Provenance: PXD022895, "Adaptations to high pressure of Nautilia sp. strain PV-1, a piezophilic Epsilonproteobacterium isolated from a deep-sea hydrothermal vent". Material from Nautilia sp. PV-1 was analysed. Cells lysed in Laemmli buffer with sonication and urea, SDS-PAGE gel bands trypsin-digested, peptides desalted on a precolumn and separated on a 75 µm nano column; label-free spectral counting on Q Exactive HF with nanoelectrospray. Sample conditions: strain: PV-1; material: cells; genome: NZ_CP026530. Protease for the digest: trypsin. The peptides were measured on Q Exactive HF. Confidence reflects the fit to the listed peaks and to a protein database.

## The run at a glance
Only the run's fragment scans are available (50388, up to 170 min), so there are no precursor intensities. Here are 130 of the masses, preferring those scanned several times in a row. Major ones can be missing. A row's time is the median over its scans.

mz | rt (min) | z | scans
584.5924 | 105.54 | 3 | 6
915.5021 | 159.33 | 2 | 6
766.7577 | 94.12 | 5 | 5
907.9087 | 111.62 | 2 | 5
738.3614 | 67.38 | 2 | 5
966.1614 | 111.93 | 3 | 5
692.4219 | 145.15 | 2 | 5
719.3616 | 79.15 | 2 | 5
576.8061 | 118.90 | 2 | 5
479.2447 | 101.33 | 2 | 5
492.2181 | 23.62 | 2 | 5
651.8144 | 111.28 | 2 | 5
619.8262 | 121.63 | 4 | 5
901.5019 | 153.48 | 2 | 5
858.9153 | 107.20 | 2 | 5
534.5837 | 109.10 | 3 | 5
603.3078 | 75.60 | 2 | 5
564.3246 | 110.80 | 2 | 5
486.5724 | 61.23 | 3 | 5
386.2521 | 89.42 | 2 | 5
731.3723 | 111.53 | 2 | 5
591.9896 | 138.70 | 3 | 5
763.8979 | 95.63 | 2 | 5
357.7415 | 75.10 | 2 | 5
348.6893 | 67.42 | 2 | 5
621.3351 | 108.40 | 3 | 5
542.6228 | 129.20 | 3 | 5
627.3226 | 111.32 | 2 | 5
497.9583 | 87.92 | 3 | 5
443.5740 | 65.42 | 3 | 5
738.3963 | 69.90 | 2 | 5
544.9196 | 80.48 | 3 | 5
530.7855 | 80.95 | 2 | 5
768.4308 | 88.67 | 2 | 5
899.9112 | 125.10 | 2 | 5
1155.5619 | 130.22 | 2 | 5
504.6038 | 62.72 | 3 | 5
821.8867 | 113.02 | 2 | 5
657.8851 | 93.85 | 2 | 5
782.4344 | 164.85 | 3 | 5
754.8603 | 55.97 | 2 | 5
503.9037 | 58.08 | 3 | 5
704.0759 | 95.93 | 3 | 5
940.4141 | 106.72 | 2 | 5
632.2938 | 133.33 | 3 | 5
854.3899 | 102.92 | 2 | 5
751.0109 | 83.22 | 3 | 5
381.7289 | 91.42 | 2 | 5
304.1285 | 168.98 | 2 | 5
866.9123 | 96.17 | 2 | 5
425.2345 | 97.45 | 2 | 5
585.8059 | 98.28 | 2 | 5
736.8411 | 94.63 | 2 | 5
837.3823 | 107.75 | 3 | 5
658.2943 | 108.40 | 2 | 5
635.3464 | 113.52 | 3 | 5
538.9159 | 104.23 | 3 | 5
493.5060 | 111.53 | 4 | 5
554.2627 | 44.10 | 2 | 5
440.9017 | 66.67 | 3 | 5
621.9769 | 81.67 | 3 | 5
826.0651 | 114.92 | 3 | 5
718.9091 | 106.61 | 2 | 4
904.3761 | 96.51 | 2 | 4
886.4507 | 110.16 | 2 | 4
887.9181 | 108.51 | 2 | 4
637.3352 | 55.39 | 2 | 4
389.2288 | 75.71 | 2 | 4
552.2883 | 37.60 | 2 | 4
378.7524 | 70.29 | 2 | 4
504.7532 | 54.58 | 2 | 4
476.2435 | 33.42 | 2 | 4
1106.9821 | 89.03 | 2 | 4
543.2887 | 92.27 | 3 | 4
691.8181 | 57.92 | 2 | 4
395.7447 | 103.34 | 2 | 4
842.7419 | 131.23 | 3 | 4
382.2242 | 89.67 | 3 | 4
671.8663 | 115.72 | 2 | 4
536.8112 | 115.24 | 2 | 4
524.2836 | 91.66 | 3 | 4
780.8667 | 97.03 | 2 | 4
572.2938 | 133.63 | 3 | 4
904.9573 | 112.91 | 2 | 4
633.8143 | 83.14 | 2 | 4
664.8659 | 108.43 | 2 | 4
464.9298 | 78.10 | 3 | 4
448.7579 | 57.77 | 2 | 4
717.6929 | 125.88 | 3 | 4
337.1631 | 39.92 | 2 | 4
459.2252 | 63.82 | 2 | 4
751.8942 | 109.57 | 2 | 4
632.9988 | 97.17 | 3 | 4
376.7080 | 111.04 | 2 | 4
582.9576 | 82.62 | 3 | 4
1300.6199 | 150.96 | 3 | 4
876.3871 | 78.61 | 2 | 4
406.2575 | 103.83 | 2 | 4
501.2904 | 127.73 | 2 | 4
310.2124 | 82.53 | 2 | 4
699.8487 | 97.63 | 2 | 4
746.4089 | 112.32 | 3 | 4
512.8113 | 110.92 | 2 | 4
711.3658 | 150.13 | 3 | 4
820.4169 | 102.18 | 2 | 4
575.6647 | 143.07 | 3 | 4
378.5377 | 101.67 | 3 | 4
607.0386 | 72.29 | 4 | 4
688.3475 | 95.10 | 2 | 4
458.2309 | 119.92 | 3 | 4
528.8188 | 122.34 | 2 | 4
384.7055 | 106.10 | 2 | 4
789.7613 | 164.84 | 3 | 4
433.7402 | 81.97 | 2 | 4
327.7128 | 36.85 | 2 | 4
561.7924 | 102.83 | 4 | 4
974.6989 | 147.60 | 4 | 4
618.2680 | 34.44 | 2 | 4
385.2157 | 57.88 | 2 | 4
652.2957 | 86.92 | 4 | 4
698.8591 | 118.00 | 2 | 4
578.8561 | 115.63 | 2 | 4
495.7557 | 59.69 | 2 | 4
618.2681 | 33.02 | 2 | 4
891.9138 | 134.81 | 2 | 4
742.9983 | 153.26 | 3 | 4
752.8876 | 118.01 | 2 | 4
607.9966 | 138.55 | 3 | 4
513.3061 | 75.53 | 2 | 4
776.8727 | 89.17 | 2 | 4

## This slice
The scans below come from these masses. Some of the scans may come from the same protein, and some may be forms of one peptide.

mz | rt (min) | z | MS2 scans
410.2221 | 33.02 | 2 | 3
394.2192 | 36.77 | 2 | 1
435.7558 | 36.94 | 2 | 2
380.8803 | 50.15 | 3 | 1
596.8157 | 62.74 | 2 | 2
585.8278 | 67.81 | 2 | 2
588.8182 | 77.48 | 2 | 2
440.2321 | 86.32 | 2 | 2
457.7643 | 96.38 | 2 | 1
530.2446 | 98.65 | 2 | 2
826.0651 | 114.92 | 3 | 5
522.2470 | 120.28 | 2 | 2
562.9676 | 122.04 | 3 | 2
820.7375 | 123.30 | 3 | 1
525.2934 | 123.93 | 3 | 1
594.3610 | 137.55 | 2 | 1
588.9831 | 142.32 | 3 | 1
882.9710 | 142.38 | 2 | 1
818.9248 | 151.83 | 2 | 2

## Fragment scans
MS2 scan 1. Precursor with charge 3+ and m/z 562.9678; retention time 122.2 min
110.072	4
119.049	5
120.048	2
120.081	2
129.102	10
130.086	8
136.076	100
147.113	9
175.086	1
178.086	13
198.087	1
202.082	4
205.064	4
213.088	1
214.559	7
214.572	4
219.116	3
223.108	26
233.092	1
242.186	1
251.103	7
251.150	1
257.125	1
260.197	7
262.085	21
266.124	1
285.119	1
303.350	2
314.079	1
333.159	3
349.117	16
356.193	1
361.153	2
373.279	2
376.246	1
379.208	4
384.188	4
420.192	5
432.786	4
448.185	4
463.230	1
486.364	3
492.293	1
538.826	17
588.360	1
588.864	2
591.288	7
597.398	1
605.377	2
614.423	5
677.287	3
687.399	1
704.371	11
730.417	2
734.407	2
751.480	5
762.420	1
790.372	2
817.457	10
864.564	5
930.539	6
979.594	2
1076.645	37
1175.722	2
Likeliest peptide: YSGGM[Oxidation]VPDLHQILLK, probability 99%
Annotated peaks: 110.072 [H immonium], 129.102 [y1-H2O], 130.086 [y1-NH3], 136.076 [Y immonium], 147.113 [y1], 202.082 [int(SGG)], 205.064 [int(GM[Oxidation])], 213.088 [int(PD)], 223.108 [a2], 233.092 [b2-H2O], 242.186 [y2-H2O], 251.103 [b2], 251.150 [int(LH)], 260.197 [y2], 262.085 [int(GGM[Oxidation])], 266.124 [int(HQ)], 349.117 [int(SGGM[Oxidation])], 361.153 [int(GGM[Oxidation]V)], 373.279 [y3], 376.246 [y6^2], 379.208 [int(LHQ)], 432.786 [y7^2], 448.185 [b5-CH4SO], 463.230 [int(PDLH)], 486.364 [y4], 492.293 [int(LHQI)], 538.826 [y9^2], 588.360 [y10^2], 588.864 [y10^2 M+1], 591.288 [int(PDLHQ)], 597.398 [y5-NH3], 614.423 [y5], 704.371 [int(PDLHQI)], 730.417 [y14-CH4SO^2], 751.480 [y6], 762.420 [y14^2], 864.564 [y7], 979.594 [y8], 1076.645 [y9], 1175.722 [y10]

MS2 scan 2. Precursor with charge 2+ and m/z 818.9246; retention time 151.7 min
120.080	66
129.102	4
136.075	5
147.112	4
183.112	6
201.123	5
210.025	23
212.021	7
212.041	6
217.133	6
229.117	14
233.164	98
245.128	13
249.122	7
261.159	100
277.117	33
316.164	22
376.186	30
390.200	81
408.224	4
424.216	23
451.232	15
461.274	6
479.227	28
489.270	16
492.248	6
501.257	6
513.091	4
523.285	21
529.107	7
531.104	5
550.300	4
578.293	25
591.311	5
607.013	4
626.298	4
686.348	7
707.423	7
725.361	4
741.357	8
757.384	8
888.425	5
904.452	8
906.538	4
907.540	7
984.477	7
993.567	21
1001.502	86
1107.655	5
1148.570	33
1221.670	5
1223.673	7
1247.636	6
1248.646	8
Likeliest peptide: LFEVFPFAYVYNK, probability 98%
Annotated peaks: 120.080 [F immonium], 129.102 [y1-H2O], 136.075 [Y immonium], 147.112 [y1], 201.123 [int(EV-CO)], 217.133 [int(FP-CO)], 229.117 [int(EV)], 233.164 [a2], 245.128 [int(FP)], 249.122 [int(FE-CO)], 261.159 [b2], 277.117 [int(FE)], 316.164 [int(PFA)], 376.186 [int(FEV)], 390.200 [b3], 424.216 [y3], 461.274 [a4], 479.227 [int(PFAY)], 489.270 [b4], 501.257 [y8^2], 523.285 [y4], 578.293 [int(PFAYV)], 686.348 [y5], 741.357 [int(PFAYVY)], 757.384 [y6], 904.452 [y7], 984.477 [y8-NH3], 1001.502 [y8], 1148.570 [y9], 1247.636 [y10], 1248.646 [y10 M+1]

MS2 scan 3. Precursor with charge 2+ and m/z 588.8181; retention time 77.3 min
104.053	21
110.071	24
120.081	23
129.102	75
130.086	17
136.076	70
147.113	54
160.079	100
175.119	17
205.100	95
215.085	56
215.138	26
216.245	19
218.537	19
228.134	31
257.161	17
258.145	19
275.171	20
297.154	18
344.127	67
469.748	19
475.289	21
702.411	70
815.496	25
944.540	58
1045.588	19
Likeliest peptide: MTEIINSIQK, probability 99%
Annotated peaks: 104.053 [M immonium], 129.102 [y1-H2O], 130.086 [y1-NH3], 147.113 [y1], 205.100 [a2], 215.085 [b2-H2O], 228.134 [int(IN)], 257.161 [y2-H2O], 258.145 [y2-NH3], 275.171 [y2], 344.127 [b3-H2O], 475.289 [y4], 702.411 [y6], 815.496 [y7], 944.540 [y8], 1045.588 [y9]

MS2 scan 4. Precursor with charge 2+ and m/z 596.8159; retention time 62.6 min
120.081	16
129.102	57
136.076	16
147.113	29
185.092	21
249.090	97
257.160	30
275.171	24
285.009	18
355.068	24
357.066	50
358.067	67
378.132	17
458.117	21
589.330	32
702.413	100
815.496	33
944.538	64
Relative to scan 3, this peptide measures about 16.00 Da heavier. Shared peaks include scan 3's y1, y2, y6, y7 and y8.
Likeliest peptide: M[Oxidation]TEIINSIQK, probability 99%
Annotated peaks: 129.102 [y1-H2O], 147.113 [y1], 185.092 [b2-CH4SO], 249.090 [b2], 257.160 [y2-H2O], 275.171 [y2], 378.132 [b3], 589.330 [y5], 702.413 [y6], 815.496 [y7], 944.538 [y8]

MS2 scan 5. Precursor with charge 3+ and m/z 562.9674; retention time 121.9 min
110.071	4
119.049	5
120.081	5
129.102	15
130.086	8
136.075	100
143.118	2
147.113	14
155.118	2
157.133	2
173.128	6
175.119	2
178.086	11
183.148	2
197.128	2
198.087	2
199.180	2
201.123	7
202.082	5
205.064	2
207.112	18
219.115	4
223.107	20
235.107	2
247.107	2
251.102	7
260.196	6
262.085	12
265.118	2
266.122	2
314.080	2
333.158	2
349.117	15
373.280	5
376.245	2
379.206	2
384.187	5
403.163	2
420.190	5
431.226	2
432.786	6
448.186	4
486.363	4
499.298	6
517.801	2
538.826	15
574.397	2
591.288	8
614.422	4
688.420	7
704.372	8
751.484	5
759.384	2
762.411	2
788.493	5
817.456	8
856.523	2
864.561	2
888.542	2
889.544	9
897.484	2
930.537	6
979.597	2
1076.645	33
The same precursor as scan 1 and at about the same time. Recurring here: that scan's y6, y6^2, y7, y7^2, y8, y9, y9^2 and y14^2.
Likeliest peptide: YSGGM[Oxidation]VPDLHQILLK, probability 99%
Annotated peaks: 110.071 [H immonium], 129.102 [y1-H2O], 130.086 [y1-NH3], 136.075 [Y immonium], 147.113 [y1], 197.128 [int(VP)], 202.082 [int(SGG)], 205.064 [int(GM[Oxidation])], 223.107 [a2], 251.102 [b2], 260.196 [y2], 262.085 [int(GGM[Oxidation])], 266.122 [int(HQ)], 349.117 [int(SGGM[Oxidation])], 373.280 [y3], 376.245 [y6^2], 379.206 [int(LHQ)], 432.786 [y7^2], 486.363 [y4], 538.826 [y9^2], 591.288 [int(PDLHQ)], 614.422 [y5], 704.372 [int(PDLHQI)], 751.484 [y6], 762.411 [y14^2], 864.561 [y7], 979.597 [y8], 1076.645 [y9]

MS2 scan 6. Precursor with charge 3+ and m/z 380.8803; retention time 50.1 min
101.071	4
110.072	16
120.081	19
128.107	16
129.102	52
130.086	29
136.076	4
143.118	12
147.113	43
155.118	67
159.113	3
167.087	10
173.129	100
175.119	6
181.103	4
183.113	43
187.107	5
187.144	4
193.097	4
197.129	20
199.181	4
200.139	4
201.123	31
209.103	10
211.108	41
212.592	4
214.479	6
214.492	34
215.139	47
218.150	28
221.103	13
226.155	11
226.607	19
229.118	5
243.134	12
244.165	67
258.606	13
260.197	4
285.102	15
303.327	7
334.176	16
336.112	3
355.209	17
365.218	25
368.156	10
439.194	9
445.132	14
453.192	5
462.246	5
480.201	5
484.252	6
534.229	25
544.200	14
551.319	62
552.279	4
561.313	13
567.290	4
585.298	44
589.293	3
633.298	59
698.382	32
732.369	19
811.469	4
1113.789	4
Likeliest peptide: TVEIITEHAK, probability 99%
Annotated peaks: 110.072 [H immonium], 129.102 [y1-H2O], 130.086 [y1-NH3], 147.113 [y1], 173.129 [a2], 183.113 [b2-H2O], 200.139 [y2-H2O], 201.123 [b2], 218.150 [y2], 355.209 [y3], 368.156 [int(TEH)], 439.194 [int(TEHA)], 462.246 [b8^2], 484.252 [y4], 567.290 [y5-H2O], 585.298 [y5], 698.382 [y6], 811.469 [y7]

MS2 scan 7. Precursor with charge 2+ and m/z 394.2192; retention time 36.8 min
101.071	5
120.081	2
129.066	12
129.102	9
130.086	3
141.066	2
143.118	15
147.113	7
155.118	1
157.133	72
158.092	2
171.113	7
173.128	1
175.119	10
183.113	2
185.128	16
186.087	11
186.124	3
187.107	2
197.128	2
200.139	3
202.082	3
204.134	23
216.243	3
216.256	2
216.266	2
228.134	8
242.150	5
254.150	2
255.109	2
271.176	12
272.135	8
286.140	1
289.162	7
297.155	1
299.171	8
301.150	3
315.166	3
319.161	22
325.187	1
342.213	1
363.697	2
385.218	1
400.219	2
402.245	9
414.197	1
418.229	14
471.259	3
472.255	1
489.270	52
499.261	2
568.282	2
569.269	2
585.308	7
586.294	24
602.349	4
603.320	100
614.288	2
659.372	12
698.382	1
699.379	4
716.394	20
Likeliest peptide: AGGLAVDGK, probability 99%
Annotated peaks: 101.071 [a2], 129.066 [b2], 129.102 [y1-H2O], 130.086 [y1-NH3], 147.113 [y1], 158.092 [a3], 186.087 [b3], 186.124 [y2-H2O], 187.107 [y2-NH3], 204.134 [y2], 228.134 [int(GGL)], 242.150 [int(GLA)], 271.176 [a4], 286.140 [int(AVD)], 299.171 [b4], 301.150 [y3-H2O], 319.161 [y3], 400.219 [y4-H2O], 418.229 [y4], 471.259 [y5-H2O], 489.270 [y5], 602.349 [y6], 659.372 [y7], 698.382 [y8-H2O], 716.394 [y8]

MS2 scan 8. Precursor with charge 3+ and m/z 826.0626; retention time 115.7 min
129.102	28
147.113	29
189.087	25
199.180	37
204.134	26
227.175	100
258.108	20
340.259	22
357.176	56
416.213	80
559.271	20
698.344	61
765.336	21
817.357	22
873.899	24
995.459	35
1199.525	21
Likeliest peptide: TSSVIEIISEEKEDAM[Oxidation]PANPN[Deamidated]GK, probability 90%
Annotated peaks: 129.102 [y1-H2O], 147.113 [y1], 189.087 [b2], 199.180 [int(II-CO)], 204.134 [y2], 227.175 [int(II)], 258.108 [b3-H2O], 357.176 [b4-H2O], 416.213 [y4], 698.344 [y7], 765.336 [y14-NH3^2], 817.357 [y15^2], 873.899 [y16^2]

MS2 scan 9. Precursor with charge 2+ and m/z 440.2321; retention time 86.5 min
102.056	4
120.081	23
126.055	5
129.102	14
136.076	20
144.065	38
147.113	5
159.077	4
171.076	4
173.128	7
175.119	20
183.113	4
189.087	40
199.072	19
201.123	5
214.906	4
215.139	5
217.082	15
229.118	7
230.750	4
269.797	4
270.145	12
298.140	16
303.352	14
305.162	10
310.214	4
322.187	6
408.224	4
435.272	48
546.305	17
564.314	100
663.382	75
Likeliest peptide: DTVELFR, probability 99%
Annotated peaks: 102.056 [E immonium], 120.081 [F immonium], 173.128 [int(TV-CO)], 175.119 [y1], 183.113 [int(TV-H2O)], 189.087 [a2], 199.072 [b2-H2O], 201.123 [int(TV)], 217.082 [b2], 229.118 [int(VE)], 298.140 [b3-H2O], 305.162 [y2-NH3], 322.187 [y2], 435.272 [y3], 546.305 [y4-H2O], 564.314 [y4], 663.382 [y5]

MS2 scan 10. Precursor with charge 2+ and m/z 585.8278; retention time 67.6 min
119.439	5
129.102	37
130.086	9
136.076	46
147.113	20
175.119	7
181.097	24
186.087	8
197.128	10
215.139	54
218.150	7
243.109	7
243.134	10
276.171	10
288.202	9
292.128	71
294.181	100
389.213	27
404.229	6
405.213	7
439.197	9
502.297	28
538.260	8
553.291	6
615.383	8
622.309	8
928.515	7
Likeliest peptide: EIANQIIGNAK, probability 99%
Annotated peaks: 129.102 [y1-H2O], 130.086 [y1-NH3], 147.113 [y1], 215.139 [a2], 218.150 [y2], 243.109 [int(GNA)], 243.134 [b2], 389.213 [y4], 502.297 [y5], 538.260 [b5-H2O], 615.383 [y6], 928.515 [y9]

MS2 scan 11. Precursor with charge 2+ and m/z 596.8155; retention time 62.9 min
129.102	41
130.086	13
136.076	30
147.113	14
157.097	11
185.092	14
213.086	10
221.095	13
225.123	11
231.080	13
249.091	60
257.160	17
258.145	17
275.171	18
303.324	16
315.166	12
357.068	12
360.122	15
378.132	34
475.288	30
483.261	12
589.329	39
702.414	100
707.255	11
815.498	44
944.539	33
Same precursor as scan 4 and at about the same time. Shared peaks include that scan's b2, b3, y1, y2, y5, y6, y7 and y8.
Likeliest peptide: M[Oxidation]TEIINSIQK, probability 99%
Annotated peaks: 129.102 [y1-H2O], 130.086 [y1-NH3], 147.113 [y1], 185.092 [b2-CH4SO], 221.095 [a2], 231.080 [b2-H2O], 249.091 [b2], 257.160 [y2-H2O], 258.145 [y2-NH3], 275.171 [y2], 315.166 [int(INS)], 360.122 [b3-H2O], 378.132 [b3], 475.288 [y4], 589.329 [y5], 702.414 [y6], 815.498 [y7], 944.539 [y8]

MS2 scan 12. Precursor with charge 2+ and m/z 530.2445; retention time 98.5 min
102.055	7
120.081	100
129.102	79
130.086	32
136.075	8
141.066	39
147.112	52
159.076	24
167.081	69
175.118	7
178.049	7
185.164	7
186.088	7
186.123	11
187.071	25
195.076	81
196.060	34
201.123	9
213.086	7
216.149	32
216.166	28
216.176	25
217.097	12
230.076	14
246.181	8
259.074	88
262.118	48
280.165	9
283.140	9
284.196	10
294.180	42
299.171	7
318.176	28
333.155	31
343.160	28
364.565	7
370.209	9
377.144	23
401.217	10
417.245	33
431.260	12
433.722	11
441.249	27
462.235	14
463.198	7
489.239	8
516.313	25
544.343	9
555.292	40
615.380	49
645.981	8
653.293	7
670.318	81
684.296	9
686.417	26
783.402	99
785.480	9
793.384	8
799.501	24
Likeliest peptide: EM[Oxidation]IDNFFK, probability 99%
Annotated peaks: 102.055 [a1], 120.081 [F immonium], 129.102 [y1-H2O], 130.086 [y1-NH3], 147.112 [y1], 213.086 [b2-CH4SO], 259.074 [b2-H2O], 294.180 [y2], 343.160 [int(IDN)], 377.144 [int(DNF)], 441.249 [y3], 555.292 [y4], 653.293 [y5-NH3], 670.318 [y5], 783.402 [y6]

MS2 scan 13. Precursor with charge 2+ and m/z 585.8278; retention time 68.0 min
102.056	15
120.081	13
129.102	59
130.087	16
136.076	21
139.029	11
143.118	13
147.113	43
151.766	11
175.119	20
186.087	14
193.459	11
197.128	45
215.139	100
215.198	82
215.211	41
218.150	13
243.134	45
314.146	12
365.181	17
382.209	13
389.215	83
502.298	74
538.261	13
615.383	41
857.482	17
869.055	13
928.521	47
The same precursor as scan 10 and at about the same time. Shared peaks include scan 10's b2, y1, y2, y4, y5, y6 and y9.
Likeliest peptide: EIANQIIGNAK, probability 99%
Annotated peaks: 102.056 [a1], 129.102 [y1-H2O], 130.087 [y1-NH3], 147.113 [y1], 186.087 [int(AN)], 215.139 [a2], 218.150 [y2], 243.134 [b2], 314.146 [int(ANQ)], 389.215 [y4], 502.298 [y5], 538.261 [b5-H2O], 615.383 [y6], 857.482 [y8], 928.521 [y9]

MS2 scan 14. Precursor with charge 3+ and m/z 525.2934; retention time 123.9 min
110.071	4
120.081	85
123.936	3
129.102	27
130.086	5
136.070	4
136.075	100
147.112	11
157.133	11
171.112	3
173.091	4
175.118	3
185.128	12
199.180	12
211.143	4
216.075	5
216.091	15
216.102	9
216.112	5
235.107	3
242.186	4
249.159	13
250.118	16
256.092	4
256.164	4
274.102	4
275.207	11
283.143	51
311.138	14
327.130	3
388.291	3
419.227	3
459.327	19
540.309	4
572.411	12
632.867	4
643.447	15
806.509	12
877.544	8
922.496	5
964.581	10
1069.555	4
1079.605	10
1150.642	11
Likeliest peptide: FYLADSAYAIALKK, probability 99%
Annotated peaks: 120.081 [F immonium], 129.102 [y1-H2O], 130.086 [y1-NH3], 136.075 [Y immonium], 147.112 [y1], 157.133 [int(LA-CO)], 185.128 [int(LA)], 235.107 [int(AY)], 242.186 [int(LK)], 256.092 [int(ADS-H2O)], 256.164 [int(AIA)], 274.102 [int(ADS)], 275.207 [y2], 283.143 [a2], 311.138 [b2], 388.291 [y3], 419.227 [int(AYAI)], 459.327 [y4], 540.309 [y10^2], 572.411 [y5], 643.447 [y6], 806.509 [y7], 877.544 [y8], 964.581 [y9], 1079.605 [y10], 1150.642 [y11]

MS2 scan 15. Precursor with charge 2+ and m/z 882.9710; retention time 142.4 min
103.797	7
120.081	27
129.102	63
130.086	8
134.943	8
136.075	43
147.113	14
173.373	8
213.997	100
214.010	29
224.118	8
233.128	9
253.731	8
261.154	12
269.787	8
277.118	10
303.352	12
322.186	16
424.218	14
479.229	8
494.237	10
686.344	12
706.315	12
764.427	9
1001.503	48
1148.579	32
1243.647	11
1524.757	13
Compared with scan 2, this peptide measures about 128.09 Da heavier. Shared peaks include scan 2's y1, y3, y5, y8 and y9.
Likeliest peptide: KLFEVFPFAYVYNK, probability 90%
Annotated peaks: 120.081 [F immonium], 129.102 [y1-H2O], 130.086 [y1-NH3], 136.075 [Y immonium], 147.113 [y1], 261.154 [y2], 424.218 [y3], 479.229 [int(PFAY)], 686.344 [y5], 764.427 [b6], 1001.503 [y8], 1148.579 [y9]

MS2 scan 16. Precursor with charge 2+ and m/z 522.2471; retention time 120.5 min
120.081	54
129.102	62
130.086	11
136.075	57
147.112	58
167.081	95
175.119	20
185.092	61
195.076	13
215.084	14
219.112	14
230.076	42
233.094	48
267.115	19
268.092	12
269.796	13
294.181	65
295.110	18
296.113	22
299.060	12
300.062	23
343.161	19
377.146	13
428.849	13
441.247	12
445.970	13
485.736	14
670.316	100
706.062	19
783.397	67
Against scan 12, this peptide measures about 15.99 Da lighter. Recurring here: that scan's y1, y2, y3, y5 and y6.
Likeliest peptide: EMIDNFFK, probability 99%
Annotated peaks: 120.081 [F immonium], 129.102 [y1-H2O], 130.086 [y1-NH3], 147.112 [y1], 230.076 [int(DN)], 233.094 [a2], 294.181 [y2], 343.161 [int(IDN)], 377.146 [int(DNF)], 441.247 [y3], 670.316 [y5], 783.397 [y6]

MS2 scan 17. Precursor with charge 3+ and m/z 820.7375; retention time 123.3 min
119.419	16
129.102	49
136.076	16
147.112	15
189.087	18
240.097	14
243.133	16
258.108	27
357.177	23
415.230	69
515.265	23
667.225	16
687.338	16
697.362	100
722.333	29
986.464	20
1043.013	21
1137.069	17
Likeliest peptide: TSSVIEIISEEKEDAMPANPNGK isolated at M+1, probability 90%
Annotated peaks: 129.102 [y1-H2O], 147.112 [y1], 189.087 [b2], 243.133 [int(IE)], 258.108 [b3-H2O], 357.177 [b4-H2O], 415.230 [y4], 697.362 [y7], 986.464 [y18^2], 1043.013 [y19^2]

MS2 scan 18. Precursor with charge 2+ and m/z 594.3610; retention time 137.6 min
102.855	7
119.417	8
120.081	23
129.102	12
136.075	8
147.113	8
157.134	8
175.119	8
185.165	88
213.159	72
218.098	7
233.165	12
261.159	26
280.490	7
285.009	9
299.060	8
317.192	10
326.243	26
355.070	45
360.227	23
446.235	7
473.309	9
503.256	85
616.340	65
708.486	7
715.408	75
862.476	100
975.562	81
Likeliest peptide: LVIFVLGEAAR, probability 99%
Annotated peaks: 120.081 [F immonium], 175.119 [y1], 185.165 [a2], 213.159 [b2], 233.165 [int(IF-CO)], 261.159 [int(IF)], 317.192 [y3], 326.243 [b3], 360.227 [int(VIF)], 446.235 [y4], 473.309 [b4], 503.256 [y5], 616.340 [y6], 715.408 [y7], 862.476 [y8], 975.562 [y9]

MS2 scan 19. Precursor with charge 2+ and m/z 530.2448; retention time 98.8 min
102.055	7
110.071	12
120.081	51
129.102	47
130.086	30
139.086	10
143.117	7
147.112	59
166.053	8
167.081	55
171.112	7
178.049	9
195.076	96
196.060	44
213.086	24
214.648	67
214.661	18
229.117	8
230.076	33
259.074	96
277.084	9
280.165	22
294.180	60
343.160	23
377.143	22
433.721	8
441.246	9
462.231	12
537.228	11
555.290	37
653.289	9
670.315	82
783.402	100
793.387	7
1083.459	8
Same precursor as scan 12 and at about the same time. The peaks in common include scan 12's y1, y2, y3, y4, y5 and y6.
Likeliest peptide: EM[Oxidation]IDNFFK, probability 99%
Annotated peaks: 102.055 [a1], 120.081 [F immonium], 129.102 [y1-H2O], 130.086 [y1-NH3], 147.112 [y1], 213.086 [b2-CH4SO], 229.117 [int(ID)], 230.076 [int(DN)], 259.074 [b2-H2O], 277.084 [b2], 294.180 [y2], 343.160 [int(IDN)], 377.143 [int(DNF)], 441.246 [y3], 555.290 [y4], 653.289 [y5-NH3], 670.315 [y5], 783.402 [y6]

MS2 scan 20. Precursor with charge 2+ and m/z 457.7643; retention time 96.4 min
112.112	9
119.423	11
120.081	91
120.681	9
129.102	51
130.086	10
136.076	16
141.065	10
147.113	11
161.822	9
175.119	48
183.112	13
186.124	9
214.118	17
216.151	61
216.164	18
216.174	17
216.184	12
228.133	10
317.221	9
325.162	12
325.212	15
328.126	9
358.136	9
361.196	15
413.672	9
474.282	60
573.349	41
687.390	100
Likeliest peptide: AGVNVLWR, probability 90%
Annotated peaks: 175.119 [y1], 228.133 [b3], 361.196 [y2], 474.282 [y3], 573.349 [y4], 687.390 [y5]

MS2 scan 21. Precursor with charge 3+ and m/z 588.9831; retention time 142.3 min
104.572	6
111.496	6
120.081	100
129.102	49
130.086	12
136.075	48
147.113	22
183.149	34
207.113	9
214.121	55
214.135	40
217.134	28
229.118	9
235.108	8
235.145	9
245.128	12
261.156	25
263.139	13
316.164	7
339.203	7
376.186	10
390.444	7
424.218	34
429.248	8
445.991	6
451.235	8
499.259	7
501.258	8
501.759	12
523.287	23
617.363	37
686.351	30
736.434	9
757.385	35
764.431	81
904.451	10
The same neutral mass as scan 15, at another charge and at about the same time. Shared peaks include scan 15's b6, y1, y2, y3 and y5.
Likeliest peptide: KLFEVFPFAYVYNK, probability 99%
Annotated peaks: 120.081 [F immonium], 129.102 [y1-H2O], 130.086 [y1-NH3], 136.075 [Y immonium], 147.113 [y1], 207.113 [int(AY-CO)], 217.134 [int(FP-CO)], 229.118 [int(EV)], 235.108 [int(AY)], 235.145 [int(YV-CO)], 245.128 [int(FP)], 261.156 [y2], 263.139 [int(YV)], 316.164 [int(PFA)], 376.186 [int(FEV)], 424.218 [y3], 501.258 [y8^2], 523.287 [y4], 617.363 [b5], 686.351 [y5], 736.434 [a6], 757.385 [y6], 764.431 [b6], 904.451 [y7]

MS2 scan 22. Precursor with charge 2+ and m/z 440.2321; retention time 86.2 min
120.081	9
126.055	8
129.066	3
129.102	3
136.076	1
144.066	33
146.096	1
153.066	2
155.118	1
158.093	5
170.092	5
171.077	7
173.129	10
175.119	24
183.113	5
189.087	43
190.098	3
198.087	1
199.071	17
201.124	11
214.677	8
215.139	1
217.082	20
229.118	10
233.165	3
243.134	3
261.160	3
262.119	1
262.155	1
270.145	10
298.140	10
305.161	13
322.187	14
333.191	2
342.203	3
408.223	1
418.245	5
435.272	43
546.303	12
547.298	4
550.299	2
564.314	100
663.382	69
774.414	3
The same precursor as scan 9 and at about the same time. Recurring here: scan 9's b2, y1, y2, y3, y4 and y5.
Likeliest peptide: DTVELFR, probability 99%
Annotated peaks: 120.081 [F immonium], 158.093 [y1-NH3], 173.129 [int(TV-CO)], 175.119 [y1], 183.113 [int(TV-H2O)], 189.087 [a2], 199.071 [b2-H2O], 201.124 [int(TV)], 215.139 [int(EL-CO)], 217.082 [b2], 229.118 [int(VE)], 233.165 [int(LF-CO)], 243.134 [int(EL)], 261.160 [int(LF)], 298.140 [b3-H2O], 305.161 [y2-NH3], 322.187 [y2], 342.203 [int(VEL)], 418.245 [y3-NH3], 435.272 [y3], 546.303 [y4-H2O], 564.314 [y4], 663.382 [y5]

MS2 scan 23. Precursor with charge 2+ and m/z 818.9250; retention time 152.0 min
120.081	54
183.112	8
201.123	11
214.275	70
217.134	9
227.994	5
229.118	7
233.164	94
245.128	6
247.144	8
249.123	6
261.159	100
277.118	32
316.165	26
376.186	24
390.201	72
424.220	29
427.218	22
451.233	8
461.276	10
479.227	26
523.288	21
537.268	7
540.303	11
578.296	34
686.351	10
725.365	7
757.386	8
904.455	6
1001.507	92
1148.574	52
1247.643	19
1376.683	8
The same precursor as scan 2 and at about the same time. Shared peaks include that scan's y3, y4, y5, y6, y7, y8, y9 and y10.
Likeliest peptide: LFEVFPFAYVYNK, probability 99%
Annotated peaks: 120.081 [F immonium], 201.123 [int(EV-CO)], 217.134 [int(FP-CO)], 229.118 [int(EV)], 233.164 [a2], 245.128 [int(FP)], 247.144 [int(VF)], 249.123 [int(FE-CO)], 261.159 [b2], 277.118 [int(FE)], 316.165 [int(PFA)], 376.186 [int(FEV)], 390.201 [b3], 424.220 [y3], 479.227 [int(PFAY)], 523.288 [y4], 578.296 [int(PFAYV)], 686.351 [y5], 757.386 [y6], 904.455 [y7], 1001.507 [y8], 1148.574 [y9], 1247.643 [y10], 1376.683 [b11]

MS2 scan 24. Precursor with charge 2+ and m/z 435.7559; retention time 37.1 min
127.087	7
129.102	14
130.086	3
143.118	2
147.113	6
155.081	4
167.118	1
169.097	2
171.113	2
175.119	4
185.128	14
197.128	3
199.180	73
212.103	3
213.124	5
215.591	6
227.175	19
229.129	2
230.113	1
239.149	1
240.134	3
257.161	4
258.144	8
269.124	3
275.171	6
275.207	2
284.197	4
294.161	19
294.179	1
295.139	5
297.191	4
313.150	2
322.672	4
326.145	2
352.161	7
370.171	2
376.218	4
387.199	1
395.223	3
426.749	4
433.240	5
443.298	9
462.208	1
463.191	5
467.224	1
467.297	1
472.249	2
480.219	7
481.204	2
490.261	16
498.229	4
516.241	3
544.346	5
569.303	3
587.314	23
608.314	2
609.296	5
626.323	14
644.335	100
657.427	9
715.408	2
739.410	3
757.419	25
Likeliest peptide: ILGPGGTQK, probability 99%
Annotated peaks: 127.087 [int(GP-CO)], 129.102 [y1-H2O], 130.086 [y1-NH3], 143.118 [int(LG-CO)], 147.113 [y1], 155.081 [int(GP)], 171.113 [int(LG)], 199.180 [a2], 212.103 [int(GPG)], 227.175 [b2], 230.113 [int(TQ)], 257.161 [y2-H2O], 258.144 [y2-NH3], 269.124 [int(GPGG)], 275.171 [y2], 284.197 [b3], 294.161 [y6^2], 313.150 [int(PGGT)], 322.672 [y7^2], 376.218 [y3], 426.749 [precursor-H2O^2], 433.240 [y4], 472.249 [y5-H2O], 490.261 [y5], 569.303 [y6-H2O], 587.314 [y6], 626.323 [y7-H2O], 644.335 [y7], 739.410 [y8-H2O], 757.419 [y8]

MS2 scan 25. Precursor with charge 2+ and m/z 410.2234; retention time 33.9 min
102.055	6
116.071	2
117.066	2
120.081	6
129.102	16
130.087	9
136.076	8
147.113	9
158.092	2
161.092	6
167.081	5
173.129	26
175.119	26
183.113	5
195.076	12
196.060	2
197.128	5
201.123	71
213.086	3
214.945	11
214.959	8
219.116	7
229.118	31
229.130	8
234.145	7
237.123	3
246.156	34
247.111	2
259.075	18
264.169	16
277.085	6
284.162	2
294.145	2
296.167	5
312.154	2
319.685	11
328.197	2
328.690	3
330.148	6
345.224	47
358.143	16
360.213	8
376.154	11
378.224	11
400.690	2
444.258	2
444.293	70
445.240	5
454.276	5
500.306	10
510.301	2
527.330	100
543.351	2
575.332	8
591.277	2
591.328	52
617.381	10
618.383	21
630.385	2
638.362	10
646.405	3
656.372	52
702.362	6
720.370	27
Likeliest peptide: VEM[Oxidation]VVAR, probability 99%
Annotated peaks: 102.055 [E immonium], 158.092 [y1-NH3], 175.119 [y1], 201.123 [a2], 219.116 [int(M[Oxidation]V-CO)], 229.118 [b2], 229.130 [y2-NH3], 246.156 [y2], 247.111 [int(M[Oxidation]V)], 259.075 [int(EM[Oxidation]-H2O)], 264.169 [y5-CH4SO^2], 277.085 [int(EM[Oxidation])], 296.167 [y5^2], 312.154 [b3-CH4SO], 328.197 [y3-NH3], 345.224 [y3], 358.143 [b3-H2O], 376.154 [b3], 378.224 [precursor-CH4SO^2], 444.293 [y4], 527.330 [y5-CH4SO], 591.328 [y5], 656.372 [y6-CH4SO], 702.362 [y6-H2O], 720.370 [y6]

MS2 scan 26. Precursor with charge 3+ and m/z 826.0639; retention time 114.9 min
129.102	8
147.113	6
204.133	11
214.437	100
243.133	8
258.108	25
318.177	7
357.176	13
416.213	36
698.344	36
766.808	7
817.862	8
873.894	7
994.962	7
The same precursor as scan 8. The peaks in common include scan 8's y1, y2, y4, y7 and y16^2.
Likeliest peptide: TSSVIEIISEEKEDAM[Oxidation]PANPN[Deamidated]GK, probability 85%
Annotated peaks: 129.102 [y1-H2O], 147.113 [y1], 204.133 [y2], 243.133 [int(IE)], 258.108 [b3-H2O], 357.176 [b4-H2O], 416.213 [y4], 698.344 [y7], 873.894 [y16^2], 994.962 [y18^2]

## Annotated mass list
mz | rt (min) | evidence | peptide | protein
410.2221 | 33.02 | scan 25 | VEM[Oxidation]VVAR | fbp
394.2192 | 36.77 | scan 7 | AGGLAVDGK | fbp
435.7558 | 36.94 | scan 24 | ILGPGGTQK | fbp
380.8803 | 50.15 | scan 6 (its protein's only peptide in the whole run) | TVEIITEHAK | Nitrogen regulatory protein P-II (B9L7N2) (rests on one peptide)
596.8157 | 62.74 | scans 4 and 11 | M[Oxidation]TEIINSIQK | fbp
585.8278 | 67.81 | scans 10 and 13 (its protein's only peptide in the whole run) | EIANQIIGNAK | Chemotaxis phosphatase CheX-like domain-containing protein (B9L7W4) (rests on one peptide)
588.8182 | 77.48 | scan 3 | MTEIINSIQK | fbp
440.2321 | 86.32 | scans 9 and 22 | DTVELFR | fbp
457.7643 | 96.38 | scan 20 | AGVNVLWR | Sulfatase domain protein (B9L7R3)
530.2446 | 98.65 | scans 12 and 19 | EM[Oxidation]IDNFFK | fbp
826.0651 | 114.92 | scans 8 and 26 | TSSVIEIISEEKEDAM[Oxidation]PANPN[Deamidated]GK | fbp
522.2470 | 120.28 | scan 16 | EMIDNFFK | fbp
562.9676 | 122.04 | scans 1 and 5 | YSGGM[Oxidation]VPDLHQILLK | fbp
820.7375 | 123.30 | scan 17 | TSSVIEIISEEKEDAMPANPNGK isolated at M+1 | fbp
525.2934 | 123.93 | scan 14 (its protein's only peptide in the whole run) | FYLADSAYAIALKK | Prepilin-type N-terminal cleavage/methylation domain-containing protein (B9L5Y5) (rests on one peptide)
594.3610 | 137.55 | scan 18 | LVIFVLGEAAR | Sulfatase domain protein (B9L7R3)
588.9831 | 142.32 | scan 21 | KLFEVFPFAYVYNK | fbp
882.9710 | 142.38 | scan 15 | KLFEVFPFAYVYNK | fbp
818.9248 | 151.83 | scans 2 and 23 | LFEVFPFAYVYNK | fbp

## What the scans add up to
- Scans 1, 2, 3, 4, 5, 7, 8, 9, 11, 12, 15, 16, 17, 19, 21, 22, 23, 24, 25 and 26: 10 peptides of Fructose-1,6-bisphosphatase class 1 (fbp, B9L5J9, Nautilia profundicola). These scans cover residues 1-10, 55-77, 125-138, 160-168, 176-183, 190-204 and 224-246 of its 283 residues.
- Scans 18 and 20: 2 peptides of Sulfatase domain protein (NAMH_0247, B9L7R3, Nautilia profundicola). These scans cover residues 226-236 and 306-313 of its 534 residues.